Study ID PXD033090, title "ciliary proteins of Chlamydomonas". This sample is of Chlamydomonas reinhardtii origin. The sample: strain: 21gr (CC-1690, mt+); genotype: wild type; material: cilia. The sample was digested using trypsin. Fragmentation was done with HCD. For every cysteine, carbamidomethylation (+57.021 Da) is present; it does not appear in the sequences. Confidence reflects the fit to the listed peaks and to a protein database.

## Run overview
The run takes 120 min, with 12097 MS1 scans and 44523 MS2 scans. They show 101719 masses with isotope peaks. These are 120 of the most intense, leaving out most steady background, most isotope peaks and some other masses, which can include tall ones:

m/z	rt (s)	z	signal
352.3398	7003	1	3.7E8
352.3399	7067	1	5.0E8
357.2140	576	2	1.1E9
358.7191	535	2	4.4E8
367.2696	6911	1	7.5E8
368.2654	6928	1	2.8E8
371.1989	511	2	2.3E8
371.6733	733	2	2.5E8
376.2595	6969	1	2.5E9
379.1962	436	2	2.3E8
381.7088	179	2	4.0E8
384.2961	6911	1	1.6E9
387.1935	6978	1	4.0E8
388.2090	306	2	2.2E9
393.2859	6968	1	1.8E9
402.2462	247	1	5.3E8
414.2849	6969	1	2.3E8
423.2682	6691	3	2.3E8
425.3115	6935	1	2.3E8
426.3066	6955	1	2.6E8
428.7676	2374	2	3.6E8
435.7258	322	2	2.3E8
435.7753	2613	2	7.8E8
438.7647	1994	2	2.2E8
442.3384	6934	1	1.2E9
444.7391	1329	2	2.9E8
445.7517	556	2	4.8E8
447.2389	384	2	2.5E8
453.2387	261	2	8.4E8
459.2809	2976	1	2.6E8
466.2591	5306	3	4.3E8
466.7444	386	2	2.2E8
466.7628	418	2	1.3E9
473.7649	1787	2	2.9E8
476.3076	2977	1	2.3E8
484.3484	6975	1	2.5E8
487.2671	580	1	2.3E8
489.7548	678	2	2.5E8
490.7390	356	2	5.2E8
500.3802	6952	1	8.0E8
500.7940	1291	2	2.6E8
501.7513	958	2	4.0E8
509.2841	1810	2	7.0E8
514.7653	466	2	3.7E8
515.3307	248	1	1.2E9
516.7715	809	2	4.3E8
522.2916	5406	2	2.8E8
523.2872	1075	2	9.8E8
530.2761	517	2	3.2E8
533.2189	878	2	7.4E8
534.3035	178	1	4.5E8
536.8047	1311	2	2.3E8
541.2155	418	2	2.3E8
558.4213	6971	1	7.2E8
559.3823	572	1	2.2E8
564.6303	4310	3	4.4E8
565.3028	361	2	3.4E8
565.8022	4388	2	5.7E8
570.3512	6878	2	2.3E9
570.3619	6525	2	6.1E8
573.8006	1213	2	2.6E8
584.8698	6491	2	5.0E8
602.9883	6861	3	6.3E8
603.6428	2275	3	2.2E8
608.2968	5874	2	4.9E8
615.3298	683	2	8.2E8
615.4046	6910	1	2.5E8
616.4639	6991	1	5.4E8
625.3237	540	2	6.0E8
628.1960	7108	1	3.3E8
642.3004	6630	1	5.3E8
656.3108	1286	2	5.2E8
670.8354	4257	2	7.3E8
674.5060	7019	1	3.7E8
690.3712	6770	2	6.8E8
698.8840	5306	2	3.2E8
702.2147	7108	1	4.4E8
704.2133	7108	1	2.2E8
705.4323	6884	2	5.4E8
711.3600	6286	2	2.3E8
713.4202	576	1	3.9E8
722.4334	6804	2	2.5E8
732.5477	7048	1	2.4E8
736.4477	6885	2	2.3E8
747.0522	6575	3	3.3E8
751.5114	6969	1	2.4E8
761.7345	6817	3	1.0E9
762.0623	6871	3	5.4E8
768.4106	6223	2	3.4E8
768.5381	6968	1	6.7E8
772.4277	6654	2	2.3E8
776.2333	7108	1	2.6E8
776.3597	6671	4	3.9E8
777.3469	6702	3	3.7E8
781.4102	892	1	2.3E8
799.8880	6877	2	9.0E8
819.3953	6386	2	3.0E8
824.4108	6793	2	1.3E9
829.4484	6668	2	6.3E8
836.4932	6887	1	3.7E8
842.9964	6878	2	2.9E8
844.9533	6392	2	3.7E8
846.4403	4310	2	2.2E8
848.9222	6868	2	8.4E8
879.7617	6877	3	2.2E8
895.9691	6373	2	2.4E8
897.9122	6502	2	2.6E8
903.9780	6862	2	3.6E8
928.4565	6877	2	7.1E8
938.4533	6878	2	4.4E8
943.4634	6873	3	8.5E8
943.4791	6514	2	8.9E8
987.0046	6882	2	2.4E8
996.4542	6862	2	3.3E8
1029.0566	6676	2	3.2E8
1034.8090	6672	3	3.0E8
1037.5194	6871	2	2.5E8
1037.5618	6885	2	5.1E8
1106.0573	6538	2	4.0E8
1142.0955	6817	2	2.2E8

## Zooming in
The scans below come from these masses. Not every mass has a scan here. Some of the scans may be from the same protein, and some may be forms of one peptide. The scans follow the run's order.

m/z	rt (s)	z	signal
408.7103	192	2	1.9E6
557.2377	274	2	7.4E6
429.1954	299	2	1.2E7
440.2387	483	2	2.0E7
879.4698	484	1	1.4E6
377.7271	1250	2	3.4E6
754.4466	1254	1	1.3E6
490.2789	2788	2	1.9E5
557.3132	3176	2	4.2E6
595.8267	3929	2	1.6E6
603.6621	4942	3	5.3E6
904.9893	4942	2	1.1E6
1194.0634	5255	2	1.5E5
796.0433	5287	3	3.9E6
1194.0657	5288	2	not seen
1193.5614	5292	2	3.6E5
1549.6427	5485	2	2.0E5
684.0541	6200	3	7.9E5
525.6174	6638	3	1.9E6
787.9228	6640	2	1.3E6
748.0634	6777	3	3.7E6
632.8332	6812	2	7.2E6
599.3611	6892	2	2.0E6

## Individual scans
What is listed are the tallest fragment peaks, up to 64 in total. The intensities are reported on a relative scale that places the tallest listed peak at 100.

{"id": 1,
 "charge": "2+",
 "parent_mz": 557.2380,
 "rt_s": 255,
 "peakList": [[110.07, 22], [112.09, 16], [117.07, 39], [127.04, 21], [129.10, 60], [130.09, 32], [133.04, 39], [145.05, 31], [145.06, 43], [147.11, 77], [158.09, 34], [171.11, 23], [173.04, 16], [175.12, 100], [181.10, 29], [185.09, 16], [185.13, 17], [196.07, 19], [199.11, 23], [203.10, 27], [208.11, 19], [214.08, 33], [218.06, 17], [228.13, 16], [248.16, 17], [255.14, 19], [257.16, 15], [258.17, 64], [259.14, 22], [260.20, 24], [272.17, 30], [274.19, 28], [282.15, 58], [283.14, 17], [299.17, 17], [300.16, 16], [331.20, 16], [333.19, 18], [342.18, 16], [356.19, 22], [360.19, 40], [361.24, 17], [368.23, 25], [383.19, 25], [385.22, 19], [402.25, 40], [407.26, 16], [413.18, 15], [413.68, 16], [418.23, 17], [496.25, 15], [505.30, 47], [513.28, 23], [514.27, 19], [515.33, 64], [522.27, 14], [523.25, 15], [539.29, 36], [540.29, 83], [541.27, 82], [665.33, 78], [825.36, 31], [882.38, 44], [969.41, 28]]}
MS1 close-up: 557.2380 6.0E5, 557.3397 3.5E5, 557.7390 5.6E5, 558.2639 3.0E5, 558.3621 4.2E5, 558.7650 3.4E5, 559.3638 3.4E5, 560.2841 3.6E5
Top hit: GSSGCCGSTLK (99%)
Protein: ABC transporter domain-containing protein (CHLRE_14g613950v5, A0A2K3CXF5)
Fragment assignments: y1 147.11; y2 260.20; y3 361.24; y5 505.30; y6 665.33; y7 825.36; y7^2 413.18; y8 882.38; y9 969.41; b2 145.06; y1-H2O 129.10; y1-NH3 130.09; b3-H2O 214.08; a2 117.07; imm(C(cam)) 133.04; y7^2 iso1 413.68

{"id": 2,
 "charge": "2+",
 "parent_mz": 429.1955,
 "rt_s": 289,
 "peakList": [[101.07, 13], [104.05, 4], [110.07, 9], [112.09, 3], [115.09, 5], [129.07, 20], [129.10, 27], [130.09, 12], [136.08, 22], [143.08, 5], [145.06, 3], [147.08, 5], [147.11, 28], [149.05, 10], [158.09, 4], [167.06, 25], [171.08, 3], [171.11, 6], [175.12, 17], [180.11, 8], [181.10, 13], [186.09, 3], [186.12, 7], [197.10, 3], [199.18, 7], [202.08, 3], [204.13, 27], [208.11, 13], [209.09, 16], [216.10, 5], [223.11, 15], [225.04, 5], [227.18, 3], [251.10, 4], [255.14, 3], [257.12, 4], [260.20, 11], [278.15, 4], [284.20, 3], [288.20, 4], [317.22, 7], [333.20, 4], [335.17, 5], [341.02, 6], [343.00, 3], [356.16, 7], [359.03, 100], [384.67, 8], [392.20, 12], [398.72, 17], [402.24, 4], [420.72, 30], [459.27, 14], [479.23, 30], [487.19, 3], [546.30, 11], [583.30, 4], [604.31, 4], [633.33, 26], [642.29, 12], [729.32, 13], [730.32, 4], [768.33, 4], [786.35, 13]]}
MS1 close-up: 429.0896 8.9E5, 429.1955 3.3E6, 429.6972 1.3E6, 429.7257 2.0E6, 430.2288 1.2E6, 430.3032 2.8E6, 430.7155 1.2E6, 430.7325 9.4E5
Top hit: AGSYSGGMK (99%)
Protein: ABC transporter domain-containing protein (CHLRE_14g613950v5, A0A2K3CXF5)
Fragment assignments: y1 147.11; y2 278.15; y3 335.17; y4 392.20; y5 479.23; y6 642.29; y7 729.32; y8 786.35; b2 129.07; b3 216.10; y1-H2O 129.10; y1-NH3 130.09; y7-H2O^2 356.16; y8-H2O 768.33; y8-H2O^2 384.67; a2 101.07; SGG internal 202.08; imm(M) 104.05; imm(Y) 136.08

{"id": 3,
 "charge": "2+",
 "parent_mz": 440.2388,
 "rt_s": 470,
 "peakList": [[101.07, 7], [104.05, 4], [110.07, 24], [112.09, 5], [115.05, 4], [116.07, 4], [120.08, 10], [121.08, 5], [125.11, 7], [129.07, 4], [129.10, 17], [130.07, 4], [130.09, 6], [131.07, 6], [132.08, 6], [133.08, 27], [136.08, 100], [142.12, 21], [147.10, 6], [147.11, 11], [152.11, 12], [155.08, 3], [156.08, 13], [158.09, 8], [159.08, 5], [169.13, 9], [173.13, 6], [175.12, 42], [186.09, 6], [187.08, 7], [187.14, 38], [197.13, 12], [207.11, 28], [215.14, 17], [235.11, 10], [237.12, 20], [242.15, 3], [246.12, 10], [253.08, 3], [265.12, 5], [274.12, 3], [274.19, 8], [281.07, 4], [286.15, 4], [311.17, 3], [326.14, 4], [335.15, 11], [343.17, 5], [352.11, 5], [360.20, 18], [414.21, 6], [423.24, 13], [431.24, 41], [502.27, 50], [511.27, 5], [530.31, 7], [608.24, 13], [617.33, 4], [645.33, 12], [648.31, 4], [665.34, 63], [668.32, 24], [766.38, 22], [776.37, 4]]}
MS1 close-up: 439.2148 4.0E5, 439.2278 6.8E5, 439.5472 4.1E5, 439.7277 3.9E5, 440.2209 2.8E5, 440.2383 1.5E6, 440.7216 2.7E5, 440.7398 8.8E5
Top hit: LTYAAGQR (99%)
Protein: ABC transporter domain-containing protein (CHLRE_14g613950v5, A0A2K3CXF5)
Fragment assignments: y1 175.12; y3 360.20; y4 431.24; y5 502.27; y6 665.34; y7 766.38; b2 215.14; y1-NH3 158.09; y2-NH3 286.15; y3-NH3 343.17; y4-NH3 414.21; y6-NH3 648.31; b2-H2O 197.13; a2 187.14; AG internal 129.07; GQ internal 186.09; YA-CO internal 207.11; YA internal 235.11; TY-CO internal 237.12; TY internal 265.12; imm(Q) 101.07; imm(R-NH3) 112.09; imm(Y) 136.08

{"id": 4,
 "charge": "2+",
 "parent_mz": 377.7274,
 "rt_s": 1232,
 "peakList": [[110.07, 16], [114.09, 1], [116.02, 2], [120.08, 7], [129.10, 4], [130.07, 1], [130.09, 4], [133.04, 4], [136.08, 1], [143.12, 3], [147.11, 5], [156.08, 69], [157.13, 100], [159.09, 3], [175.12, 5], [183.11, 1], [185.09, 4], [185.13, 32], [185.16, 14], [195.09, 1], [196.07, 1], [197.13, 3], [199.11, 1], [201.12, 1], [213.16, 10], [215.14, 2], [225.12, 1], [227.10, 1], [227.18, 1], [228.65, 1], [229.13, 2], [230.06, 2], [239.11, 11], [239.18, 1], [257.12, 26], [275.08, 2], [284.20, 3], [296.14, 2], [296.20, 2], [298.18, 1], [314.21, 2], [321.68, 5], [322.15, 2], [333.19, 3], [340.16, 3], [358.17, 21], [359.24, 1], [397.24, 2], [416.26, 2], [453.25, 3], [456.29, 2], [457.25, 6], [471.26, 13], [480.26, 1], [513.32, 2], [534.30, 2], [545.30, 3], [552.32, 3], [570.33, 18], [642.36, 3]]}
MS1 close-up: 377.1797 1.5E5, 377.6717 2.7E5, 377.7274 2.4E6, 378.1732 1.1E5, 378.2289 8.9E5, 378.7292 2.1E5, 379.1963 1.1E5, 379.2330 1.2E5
Top hit: AIVLTTH (95%)
Protein: ABC transporter domain-containing protein (CHLRE_14g613950v5, A0A2K3CXF5)
Fragment assignments: y1 156.08; y2 257.12; y3 358.17; y4 471.26; y5 570.33; b2 185.13; b3 284.20; y2-H2O 239.11; y3-H2O 340.16; y4-H2O 453.25; y5-H2O 552.32; a2 157.13; IV-CO internal 185.16; LT-H2O internal 197.13; IV internal 213.16; LT internal 215.14; VLT-H2O internal 296.20; VLT internal 314.21; imm(H) 110.07

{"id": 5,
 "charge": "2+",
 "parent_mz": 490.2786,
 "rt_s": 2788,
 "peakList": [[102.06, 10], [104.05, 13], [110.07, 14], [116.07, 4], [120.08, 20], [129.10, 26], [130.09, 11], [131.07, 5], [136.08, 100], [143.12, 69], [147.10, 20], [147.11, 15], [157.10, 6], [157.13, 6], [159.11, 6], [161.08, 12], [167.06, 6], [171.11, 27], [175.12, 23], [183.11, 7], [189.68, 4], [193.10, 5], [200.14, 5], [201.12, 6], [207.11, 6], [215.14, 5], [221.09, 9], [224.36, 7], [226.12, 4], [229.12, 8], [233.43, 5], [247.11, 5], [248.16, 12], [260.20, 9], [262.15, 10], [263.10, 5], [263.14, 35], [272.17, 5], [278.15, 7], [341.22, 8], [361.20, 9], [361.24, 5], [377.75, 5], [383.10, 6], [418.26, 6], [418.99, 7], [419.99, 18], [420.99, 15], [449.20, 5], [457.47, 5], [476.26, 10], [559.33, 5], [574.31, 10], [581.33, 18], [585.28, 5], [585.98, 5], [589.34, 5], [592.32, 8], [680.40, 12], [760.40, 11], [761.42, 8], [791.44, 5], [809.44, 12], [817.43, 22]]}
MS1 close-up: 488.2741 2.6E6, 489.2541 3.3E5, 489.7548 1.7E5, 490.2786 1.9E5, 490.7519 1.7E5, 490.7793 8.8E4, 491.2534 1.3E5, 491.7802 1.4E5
Top hit: AVEVYGLTK (99%)
Protein: ABC transporter domain-containing protein (CHLRE_14g613950v5, A0A2K3CXF5)
Fragment assignments: y1 147.11; y2 248.16; y3 361.24; y4 418.26; y5 581.33; y6 680.40; y7 809.44; b2 171.11; y1-H2O 129.10; y1-NH3 130.09; y4-NH3^2 201.12; y7-H2O 791.44; a2 143.12; EVYG internal 449.20; imm(E) 102.06; imm(Y) 136.08

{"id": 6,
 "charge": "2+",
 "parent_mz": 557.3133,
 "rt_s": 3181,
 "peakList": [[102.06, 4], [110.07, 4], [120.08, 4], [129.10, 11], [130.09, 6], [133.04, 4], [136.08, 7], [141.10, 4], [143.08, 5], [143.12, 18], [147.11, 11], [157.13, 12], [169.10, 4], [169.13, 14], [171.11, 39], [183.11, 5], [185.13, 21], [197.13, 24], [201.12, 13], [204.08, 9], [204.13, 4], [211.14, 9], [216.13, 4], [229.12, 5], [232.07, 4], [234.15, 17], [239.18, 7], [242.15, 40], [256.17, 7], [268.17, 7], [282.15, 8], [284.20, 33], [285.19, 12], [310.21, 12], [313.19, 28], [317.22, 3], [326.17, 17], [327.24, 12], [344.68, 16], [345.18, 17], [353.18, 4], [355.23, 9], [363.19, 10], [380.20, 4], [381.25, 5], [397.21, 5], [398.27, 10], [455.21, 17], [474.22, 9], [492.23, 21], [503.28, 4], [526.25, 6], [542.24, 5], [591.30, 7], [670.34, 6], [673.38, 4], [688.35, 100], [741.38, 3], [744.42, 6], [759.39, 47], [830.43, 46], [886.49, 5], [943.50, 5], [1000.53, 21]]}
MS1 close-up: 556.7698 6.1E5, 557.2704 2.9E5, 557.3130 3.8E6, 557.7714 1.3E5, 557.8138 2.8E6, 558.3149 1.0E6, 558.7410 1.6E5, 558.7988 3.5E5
Top hit: LGLAAPVEESK (99%)
Protein: ABC transporter domain-containing protein (CHLRE_14g613950v5, A0A2K3CXF5)
Fragment assignments: y1 147.11; y2 234.15; y3 363.19; y4 492.23; y5 591.30; y6 688.35; y6^2 344.68; y7 759.39; y7^2 380.20; y8 830.43; y10 1000.53; b2 171.11; b3 284.20; b4 355.23; y1-H2O 129.10; y1-NH3 130.09; y2-H2O 216.13; y3-H2O 345.18; y4-H2O 474.22; y6-H2O 670.34; y7-H2O 741.38; a2 143.12; a4 327.24; AP-CO internal 141.10; AA internal 143.08; LA-CO internal 157.13; AP internal 169.10; PV-CO internal 169.13; LA internal 185.13; PV internal 197.13; VE-CO internal 201.12; VE internal 229.12; GLA internal 242.15; LAA internal 256.17; APV internal 268.17; GLAA internal 313.19; PVE internal 326.17; APVE internal 397.21; PVEE internal 455.21; PVEES internal 542.24; imm(E) 102.06

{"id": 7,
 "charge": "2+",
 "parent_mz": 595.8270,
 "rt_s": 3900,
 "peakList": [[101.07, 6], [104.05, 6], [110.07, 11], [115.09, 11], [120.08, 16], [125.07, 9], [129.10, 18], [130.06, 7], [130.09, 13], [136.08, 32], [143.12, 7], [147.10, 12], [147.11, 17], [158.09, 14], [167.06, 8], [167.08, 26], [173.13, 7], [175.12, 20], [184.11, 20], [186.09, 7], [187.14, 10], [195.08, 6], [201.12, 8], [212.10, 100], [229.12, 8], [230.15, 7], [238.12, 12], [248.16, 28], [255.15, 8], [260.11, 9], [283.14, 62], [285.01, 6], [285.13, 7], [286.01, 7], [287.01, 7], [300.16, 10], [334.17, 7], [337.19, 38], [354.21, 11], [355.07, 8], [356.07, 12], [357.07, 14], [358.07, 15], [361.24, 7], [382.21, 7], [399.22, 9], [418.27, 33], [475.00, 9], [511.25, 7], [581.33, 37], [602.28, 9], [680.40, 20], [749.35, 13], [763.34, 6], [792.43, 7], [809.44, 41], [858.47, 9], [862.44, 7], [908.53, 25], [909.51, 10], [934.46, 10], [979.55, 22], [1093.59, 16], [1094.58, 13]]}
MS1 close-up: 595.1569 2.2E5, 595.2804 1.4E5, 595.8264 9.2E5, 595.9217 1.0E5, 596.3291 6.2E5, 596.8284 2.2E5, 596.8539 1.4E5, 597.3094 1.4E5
Relative to scan 5, this peptide measures about 211.10 Da heavier. The peaks in common include that scan's y1, y2, y3, y4, y5, y6 and y7. Shifted by that mass: scan 5's b2 to 382.21 (b4 here).
Top hit: PNAVEVYGLTK (99%)
Protein: ABC transporter domain-containing protein (CHLRE_14g613950v5, A0A2K3CXF5)
Fragment assignments: y1 147.11; y2 248.16; y3 361.24; y4 418.27; y5 581.33; y6 680.40; y7 809.44; y9 979.55; y10 1093.59; b2 212.10; b3 283.14; b4 382.21; b5 511.25; y1-H2O 129.10; y1-NH3 130.09; y2-H2O 230.15; b2-NH3 195.08; a2 184.11; a3 255.15; a4 354.21; NA-CO internal 158.09; NA internal 186.09; VE-CO internal 201.12; VE internal 229.12; AVE internal 300.16; YGL internal 334.17; AVEV internal 399.22; imm(Y) 136.08

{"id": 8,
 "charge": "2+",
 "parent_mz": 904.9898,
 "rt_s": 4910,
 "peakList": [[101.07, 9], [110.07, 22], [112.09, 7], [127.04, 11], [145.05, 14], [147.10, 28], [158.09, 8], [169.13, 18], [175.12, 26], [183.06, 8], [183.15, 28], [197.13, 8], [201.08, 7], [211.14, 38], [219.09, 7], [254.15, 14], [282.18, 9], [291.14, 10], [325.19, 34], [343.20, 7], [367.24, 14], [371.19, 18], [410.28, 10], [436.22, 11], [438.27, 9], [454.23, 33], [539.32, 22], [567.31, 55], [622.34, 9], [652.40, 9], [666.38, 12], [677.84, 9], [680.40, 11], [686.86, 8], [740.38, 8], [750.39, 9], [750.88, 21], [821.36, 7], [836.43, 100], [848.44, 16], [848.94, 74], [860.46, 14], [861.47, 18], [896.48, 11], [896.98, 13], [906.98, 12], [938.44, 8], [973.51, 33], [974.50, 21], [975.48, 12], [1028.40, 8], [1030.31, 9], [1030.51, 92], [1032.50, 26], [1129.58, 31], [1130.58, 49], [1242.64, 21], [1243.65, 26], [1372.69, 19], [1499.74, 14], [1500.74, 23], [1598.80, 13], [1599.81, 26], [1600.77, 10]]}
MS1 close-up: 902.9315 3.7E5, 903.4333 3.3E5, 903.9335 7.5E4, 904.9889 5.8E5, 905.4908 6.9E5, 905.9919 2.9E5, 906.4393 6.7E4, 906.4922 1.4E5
Top hit: IPVGAELVGHPTTGAAYR (99%)
Protein: ABC transporter domain-containing protein (CHLRE_14g613950v5, A0A2K3CXF5)
Fragment assignments: y1 175.12; y8 836.43; y10 1030.51; y11 1129.58; y12 1242.64; y15 1499.74; y15^2 750.39; y16 1598.80; y17^2 848.44; b2 211.14; b4 367.24; b5 438.27; b6 567.31; b7 680.40; y1-NH3 158.09; y13-NH3^2 677.84; a2 183.15; a5 410.28; a6 539.32; a7 652.40; precursor-NH3^2 896.48; PV-CO internal 169.13; PV internal 197.13; PVG internal 254.15; PVGA internal 325.19; PVGAE internal 454.23; imm(H) 110.07; imm(R-NH3) 112.09; precursor-NH3^2 iso1 896.98; y15 iso1 1500.74

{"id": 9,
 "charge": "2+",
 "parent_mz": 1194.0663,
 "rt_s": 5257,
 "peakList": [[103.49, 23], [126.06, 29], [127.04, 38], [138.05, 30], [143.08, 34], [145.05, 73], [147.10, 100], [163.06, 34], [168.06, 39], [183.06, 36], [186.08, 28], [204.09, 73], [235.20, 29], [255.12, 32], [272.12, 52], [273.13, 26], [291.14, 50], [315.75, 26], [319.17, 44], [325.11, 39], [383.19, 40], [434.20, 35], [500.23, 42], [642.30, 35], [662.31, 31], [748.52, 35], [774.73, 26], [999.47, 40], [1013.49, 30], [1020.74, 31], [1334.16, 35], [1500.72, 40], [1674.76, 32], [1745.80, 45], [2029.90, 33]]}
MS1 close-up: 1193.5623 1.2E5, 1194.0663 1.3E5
Top hit: AAEVEAAASSGNTEVTHVLDDGSR at M+1 (80%); else AAEVEAAASSGN[+0.9840]TEVTHVLDDGSR (10%)
Protein: ABC transporter domain-containing protein (CHLRE_14g613950v5, A0A2K3CXF5)
Fragment assignments (top candidate): y3 319.17; y4 434.20; y6 662.31; y9 999.47; b2 143.08; b3 272.12; b5 500.23; b7 642.30

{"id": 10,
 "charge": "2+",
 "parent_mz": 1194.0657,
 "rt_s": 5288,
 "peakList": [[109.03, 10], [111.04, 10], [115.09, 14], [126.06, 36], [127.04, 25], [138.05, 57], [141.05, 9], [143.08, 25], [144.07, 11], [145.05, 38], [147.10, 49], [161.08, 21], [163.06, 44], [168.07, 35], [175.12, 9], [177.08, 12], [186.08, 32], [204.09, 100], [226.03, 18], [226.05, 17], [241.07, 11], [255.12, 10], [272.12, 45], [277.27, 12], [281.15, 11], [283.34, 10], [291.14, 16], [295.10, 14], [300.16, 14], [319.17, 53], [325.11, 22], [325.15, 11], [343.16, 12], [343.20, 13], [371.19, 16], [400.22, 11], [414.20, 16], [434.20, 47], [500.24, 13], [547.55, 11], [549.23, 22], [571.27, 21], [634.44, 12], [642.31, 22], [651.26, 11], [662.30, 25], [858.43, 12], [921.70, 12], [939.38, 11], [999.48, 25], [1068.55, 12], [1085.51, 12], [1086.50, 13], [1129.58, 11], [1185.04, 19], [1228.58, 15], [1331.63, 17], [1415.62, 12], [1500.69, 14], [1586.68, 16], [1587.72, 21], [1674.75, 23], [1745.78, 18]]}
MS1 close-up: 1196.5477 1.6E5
Top hit: AAEVEAAASSGN[+0.9840]TEVTHVLDDGSR (90%)
Protein: ABC transporter domain-containing protein (CHLRE_14g613950v5, A0A2K3CXF5)
Fragment assignments: y1 175.12; y3 319.17; y4 434.20; y5 549.23; y6 662.30; y9 999.48; y14 1500.69; y15 1587.72; y16 1674.75; y17 1745.78; b2 143.08; b3 272.12; b4 371.19; b6 571.27; b7 642.31; a2 115.09; a4 343.20; precursor-H2O^2 1185.04; AEV internal 300.16; EAAA internal 343.16

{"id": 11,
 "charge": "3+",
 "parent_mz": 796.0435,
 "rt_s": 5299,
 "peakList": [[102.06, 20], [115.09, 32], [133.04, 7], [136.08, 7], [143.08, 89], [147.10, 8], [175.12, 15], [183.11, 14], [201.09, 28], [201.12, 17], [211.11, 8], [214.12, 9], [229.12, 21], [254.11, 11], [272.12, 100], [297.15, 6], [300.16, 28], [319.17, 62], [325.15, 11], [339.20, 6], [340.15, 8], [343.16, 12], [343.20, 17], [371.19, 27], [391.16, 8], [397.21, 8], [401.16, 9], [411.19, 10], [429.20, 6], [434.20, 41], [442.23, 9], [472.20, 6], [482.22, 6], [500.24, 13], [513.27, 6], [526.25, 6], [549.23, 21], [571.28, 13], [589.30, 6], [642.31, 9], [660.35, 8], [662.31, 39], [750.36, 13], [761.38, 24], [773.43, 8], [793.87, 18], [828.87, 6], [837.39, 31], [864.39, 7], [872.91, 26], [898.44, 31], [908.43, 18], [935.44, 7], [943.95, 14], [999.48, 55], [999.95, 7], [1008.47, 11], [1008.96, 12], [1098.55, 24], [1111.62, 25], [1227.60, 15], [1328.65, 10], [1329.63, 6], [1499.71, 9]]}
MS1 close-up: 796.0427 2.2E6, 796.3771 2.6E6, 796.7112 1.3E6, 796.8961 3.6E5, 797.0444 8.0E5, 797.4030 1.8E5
Relative to scan 10, the neutral mass is about 1.01 Da lighter. The peaks in common include that scan's b6, b7, y1, y3, y4, y5, y6 and y9. Shifted by that mass: that scan's y14 to 1499.71.
Top hit: AAEVEAAASSGNTEVTHVLDDGSR (99%)
Protein: ABC transporter domain-containing protein (CHLRE_14g613950v5, A0A2K3CXF5)
Fragment assignments: y1 175.12; y3 319.17; y4 434.20; y5 549.23; y6 662.31; y7 761.38; y8 898.44; y9 999.48; y10 1098.55; y11 1227.60; y12 1328.65; y14 1499.71; y14^2 750.36; y15^2 793.87; y16^2 837.39; y17^2 872.91; y18^2 908.43; y19^2 943.95; y20^2 1008.47; b2 143.08; b3 272.12; b4 371.19; b5 500.24; b6 571.28; b7 642.31; y16-NH3^2 828.87; y17-NH3^2 864.39; y19-NH3^2 935.44; y20-NH3^2 999.95; b3-H2O 254.11; b5-H2O 482.22; a2 115.09; a4 343.20; VT-H2O internal 183.11; AE internal 201.09; VT internal 201.12; EV-H2O internal 211.11; AAA internal 214.12; EV internal 229.12; AEV internal 300.16; EAAA internal 343.16; LDDG internal 401.16; AEVE internal 429.20; imm(E) 102.06

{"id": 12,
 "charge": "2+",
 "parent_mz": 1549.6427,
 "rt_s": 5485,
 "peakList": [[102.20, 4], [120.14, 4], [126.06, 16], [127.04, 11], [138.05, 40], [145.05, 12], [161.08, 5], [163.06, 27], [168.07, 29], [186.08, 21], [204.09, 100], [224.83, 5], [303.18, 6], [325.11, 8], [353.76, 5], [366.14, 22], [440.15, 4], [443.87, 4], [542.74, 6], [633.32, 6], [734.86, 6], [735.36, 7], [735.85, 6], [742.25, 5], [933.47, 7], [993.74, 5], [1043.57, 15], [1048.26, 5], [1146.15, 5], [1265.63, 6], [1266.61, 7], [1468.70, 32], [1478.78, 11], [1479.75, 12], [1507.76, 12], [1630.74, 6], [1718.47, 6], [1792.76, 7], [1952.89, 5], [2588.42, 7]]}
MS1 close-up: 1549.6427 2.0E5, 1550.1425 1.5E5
Top hit: unknown

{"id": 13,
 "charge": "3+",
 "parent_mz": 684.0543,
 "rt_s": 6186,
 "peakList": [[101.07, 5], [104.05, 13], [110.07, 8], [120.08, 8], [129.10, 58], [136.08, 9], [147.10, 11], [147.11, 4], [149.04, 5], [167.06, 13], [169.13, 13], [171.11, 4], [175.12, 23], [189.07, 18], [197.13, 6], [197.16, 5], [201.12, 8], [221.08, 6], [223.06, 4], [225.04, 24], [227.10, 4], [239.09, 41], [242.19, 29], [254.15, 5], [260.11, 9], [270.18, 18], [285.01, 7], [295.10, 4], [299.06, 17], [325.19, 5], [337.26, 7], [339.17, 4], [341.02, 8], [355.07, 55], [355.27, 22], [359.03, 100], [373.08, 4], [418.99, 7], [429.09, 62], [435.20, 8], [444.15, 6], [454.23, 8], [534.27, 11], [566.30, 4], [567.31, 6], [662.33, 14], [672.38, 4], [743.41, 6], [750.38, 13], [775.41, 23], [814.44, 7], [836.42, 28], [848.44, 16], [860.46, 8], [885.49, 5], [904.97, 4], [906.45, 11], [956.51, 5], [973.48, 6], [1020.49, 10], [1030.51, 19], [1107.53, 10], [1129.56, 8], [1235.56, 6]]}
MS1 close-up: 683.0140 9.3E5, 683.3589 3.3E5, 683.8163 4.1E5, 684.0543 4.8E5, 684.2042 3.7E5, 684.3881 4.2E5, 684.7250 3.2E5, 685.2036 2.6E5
Relative to scan 8, the neutral mass is about 241.18 Da heavier. The peaks in common include that scan's y1, y8, y10, y11, y15^2 and y17^2.
Top hit: LKIPVGAELVGHPTTGAAYR (90%)
Protein: ABC transporter domain-containing protein (CHLRE_14g613950v5, A0A2K3CXF5)
Fragment assignments: y1 175.12; y8 836.42; y9 973.48; y10 1030.51; y11 1129.56; y15^2 750.38; y17^2 848.44; b2 242.19; b3 355.27; b3-H2O 337.26; b3-H2O^2 169.13; PVG internal 254.15; LVG internal 270.18; PVGA internal 325.19; PVGAE internal 454.23; PVGAEL internal 567.31; imm(H) 110.07; imm(Y) 136.08
Probably co-isolated: MGASNMLQVMER/2 at m/z 683.82, with b2 189.07; b3 260.11; y3 435.20; y4 534.27; y5 662.33; y6 775.41; y7 906.45; y8 1020.49; y9 1107.53

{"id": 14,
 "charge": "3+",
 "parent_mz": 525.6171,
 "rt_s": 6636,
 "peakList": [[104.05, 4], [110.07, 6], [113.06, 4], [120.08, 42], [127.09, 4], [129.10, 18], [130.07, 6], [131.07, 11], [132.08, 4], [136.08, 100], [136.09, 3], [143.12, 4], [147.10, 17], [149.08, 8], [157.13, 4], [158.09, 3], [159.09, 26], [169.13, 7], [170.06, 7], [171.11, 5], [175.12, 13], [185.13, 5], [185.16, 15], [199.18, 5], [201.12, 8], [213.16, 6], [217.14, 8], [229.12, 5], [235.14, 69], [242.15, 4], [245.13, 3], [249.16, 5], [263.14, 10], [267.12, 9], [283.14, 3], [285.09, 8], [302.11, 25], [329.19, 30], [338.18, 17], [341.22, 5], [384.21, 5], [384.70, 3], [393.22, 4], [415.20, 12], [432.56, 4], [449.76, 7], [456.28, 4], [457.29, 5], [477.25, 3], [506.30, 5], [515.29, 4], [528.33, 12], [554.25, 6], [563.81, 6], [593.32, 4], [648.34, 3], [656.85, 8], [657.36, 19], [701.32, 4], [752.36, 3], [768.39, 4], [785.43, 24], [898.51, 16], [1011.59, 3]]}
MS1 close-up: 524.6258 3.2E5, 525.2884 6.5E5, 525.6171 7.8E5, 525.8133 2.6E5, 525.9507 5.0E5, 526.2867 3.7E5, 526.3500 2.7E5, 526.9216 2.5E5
Top hit: YVWDIIQEAKPGR (99%)
Protein: ABC transporter domain-containing protein (CHLRE_14g613950v5, A0A2K3CXF5)
Fragment assignments: y1 175.12; y3 329.19; y4 457.29; y5 528.33; y6 657.36; y7 785.43; y7^2 393.22; y8 898.51; y8^2 449.76; y9 1011.59; y9^2 506.30; y10^2 563.81; y11^2 656.85; b2 263.14; y1-NH3 158.09; y7-NH3 768.39; y7-H2O^2 384.21; y7-NH3^2 384.70; y11-NH3^2 648.34; b2-H2O 245.13; a2 235.14; DI-CO internal 201.12; DI internal 229.12; IQ internal 242.15; WD internal 302.11; WDI internal 415.20; imm(Y) 136.08; imm(W) 159.09

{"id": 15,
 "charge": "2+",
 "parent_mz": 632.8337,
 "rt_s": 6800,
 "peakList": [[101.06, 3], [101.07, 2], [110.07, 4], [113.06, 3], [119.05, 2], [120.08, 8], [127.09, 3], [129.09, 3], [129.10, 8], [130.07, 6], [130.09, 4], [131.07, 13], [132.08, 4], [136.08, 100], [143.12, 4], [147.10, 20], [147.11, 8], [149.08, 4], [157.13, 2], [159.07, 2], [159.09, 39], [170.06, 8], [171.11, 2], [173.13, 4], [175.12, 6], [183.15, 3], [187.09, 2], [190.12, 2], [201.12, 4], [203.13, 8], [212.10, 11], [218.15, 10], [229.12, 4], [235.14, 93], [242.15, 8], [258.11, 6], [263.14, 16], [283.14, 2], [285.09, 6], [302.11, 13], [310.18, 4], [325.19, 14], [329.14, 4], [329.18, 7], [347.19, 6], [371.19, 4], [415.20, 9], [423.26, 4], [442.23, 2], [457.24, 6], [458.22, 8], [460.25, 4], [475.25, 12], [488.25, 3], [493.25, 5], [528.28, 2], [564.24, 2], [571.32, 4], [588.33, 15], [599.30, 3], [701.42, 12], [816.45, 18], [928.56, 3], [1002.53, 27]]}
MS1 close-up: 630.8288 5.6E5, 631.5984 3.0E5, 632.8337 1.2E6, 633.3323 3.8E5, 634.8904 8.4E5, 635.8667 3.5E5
Relative to scan 14, the neutral mass is about 310.18 Da lighter. Recurring here: scan 14's b2. Shifted by that mass: scan 14's y4 to 147.11 (y1 here), y5 to 218.15 (y2 here), y6 to 347.19 (y3 here), y7 to 475.25 (y4 here), y8 to 588.33 (y5 here).
Top hit: YVWDIIQEAK (99%)
Protein: ABC transporter domain-containing protein (CHLRE_14g613950v5, A0A2K3CXF5)
Fragment assignments: y1 147.11; y2 218.15; y3 347.19; y4 475.25; y5 588.33; y6 701.42; y7 816.45; y8 1002.53; b2 263.14; b4 564.24; y1-H2O 129.10; y1-NH3 130.09; y2-NH3 201.12; y3-H2O 329.18; y4-H2O 457.24; y4-NH3 458.22; y8-NH3^2 493.25; a2 235.14; DI internal 229.12; IQ internal 242.15; QE internal 258.11; WD internal 302.11; QEA internal 329.14; IQE internal 371.19; WDI internal 415.20; IQEA internal 442.23; WDII internal 528.28; imm(Q) 101.07; imm(Y) 136.08; imm(W) 159.09

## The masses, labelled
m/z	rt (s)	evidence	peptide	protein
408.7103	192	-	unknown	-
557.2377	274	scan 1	GSSGCCGSTLK	ABC transporter domain-containing protein (A0A2K3CXF5)
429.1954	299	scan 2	AGSYSGGMK	ABC transporter domain-containing protein (A0A2K3CXF5)
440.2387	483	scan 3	LTYAAGQR	ABC transporter domain-containing protein (A0A2K3CXF5)
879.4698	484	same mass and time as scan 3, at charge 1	LTYAAGQR	ABC transporter domain-containing protein (A0A2K3CXF5)
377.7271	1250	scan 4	AIVLTTH	ABC transporter domain-containing protein (A0A2K3CXF5)
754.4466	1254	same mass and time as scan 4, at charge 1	AIVLTTH	ABC transporter domain-containing protein (A0A2K3CXF5)
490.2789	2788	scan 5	AVEVYGLTK	ABC transporter domain-containing protein (A0A2K3CXF5)
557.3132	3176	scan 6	LGLAAPVEESK	ABC transporter domain-containing protein (A0A2K3CXF5)
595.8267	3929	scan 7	PNAVEVYGLTK	ABC transporter domain-containing protein (A0A2K3CXF5)
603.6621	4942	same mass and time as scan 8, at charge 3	IPVGAELVGHPTTGAAYR	ABC transporter domain-containing protein (A0A2K3CXF5)
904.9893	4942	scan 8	IPVGAELVGHPTTGAAYR	ABC transporter domain-containing protein (A0A2K3CXF5)
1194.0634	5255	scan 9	AAEVEAAASSGNTEVTHVLDDGSR at M+1 (uncertain)	ABC transporter domain-containing protein (A0A2K3CXF5)
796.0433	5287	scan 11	AAEVEAAASSGNTEVTHVLDDGSR	ABC transporter domain-containing protein (A0A2K3CXF5)
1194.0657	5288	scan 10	AAEVEAAASSGN[+0.9840]TEVTHVLDDGSR	ABC transporter domain-containing protein (A0A2K3CXF5)
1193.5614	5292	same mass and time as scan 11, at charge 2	AAEVEAAASSGNTEVTHVLDDGSR	ABC transporter domain-containing protein (A0A2K3CXF5)
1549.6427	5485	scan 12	unknown	-
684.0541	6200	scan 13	LKIPVGAELVGHPTTGAAYR	ABC transporter domain-containing protein (A0A2K3CXF5)
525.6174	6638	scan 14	YVWDIIQEAKPGR	ABC transporter domain-containing protein (A0A2K3CXF5)
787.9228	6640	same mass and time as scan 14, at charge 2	YVWDIIQEAKPGR	ABC transporter domain-containing protein (A0A2K3CXF5)
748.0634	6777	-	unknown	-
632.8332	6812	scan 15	YVWDIIQEAK	ABC transporter domain-containing protein (A0A2K3CXF5)
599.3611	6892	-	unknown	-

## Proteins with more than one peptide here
- Scans 1, 2, 3, 4, 5, 6, 7, 8, 9, 10, 11, 13, 14 and 15: 12 peptides of ABC transporter domain-containing protein (CHLRE_14g613950v5, A0A2K3CXF5). These scans cover residues 578-588, 592-602, 640-656, 688-707, 792-802 and 853-896 of its 1022 residues.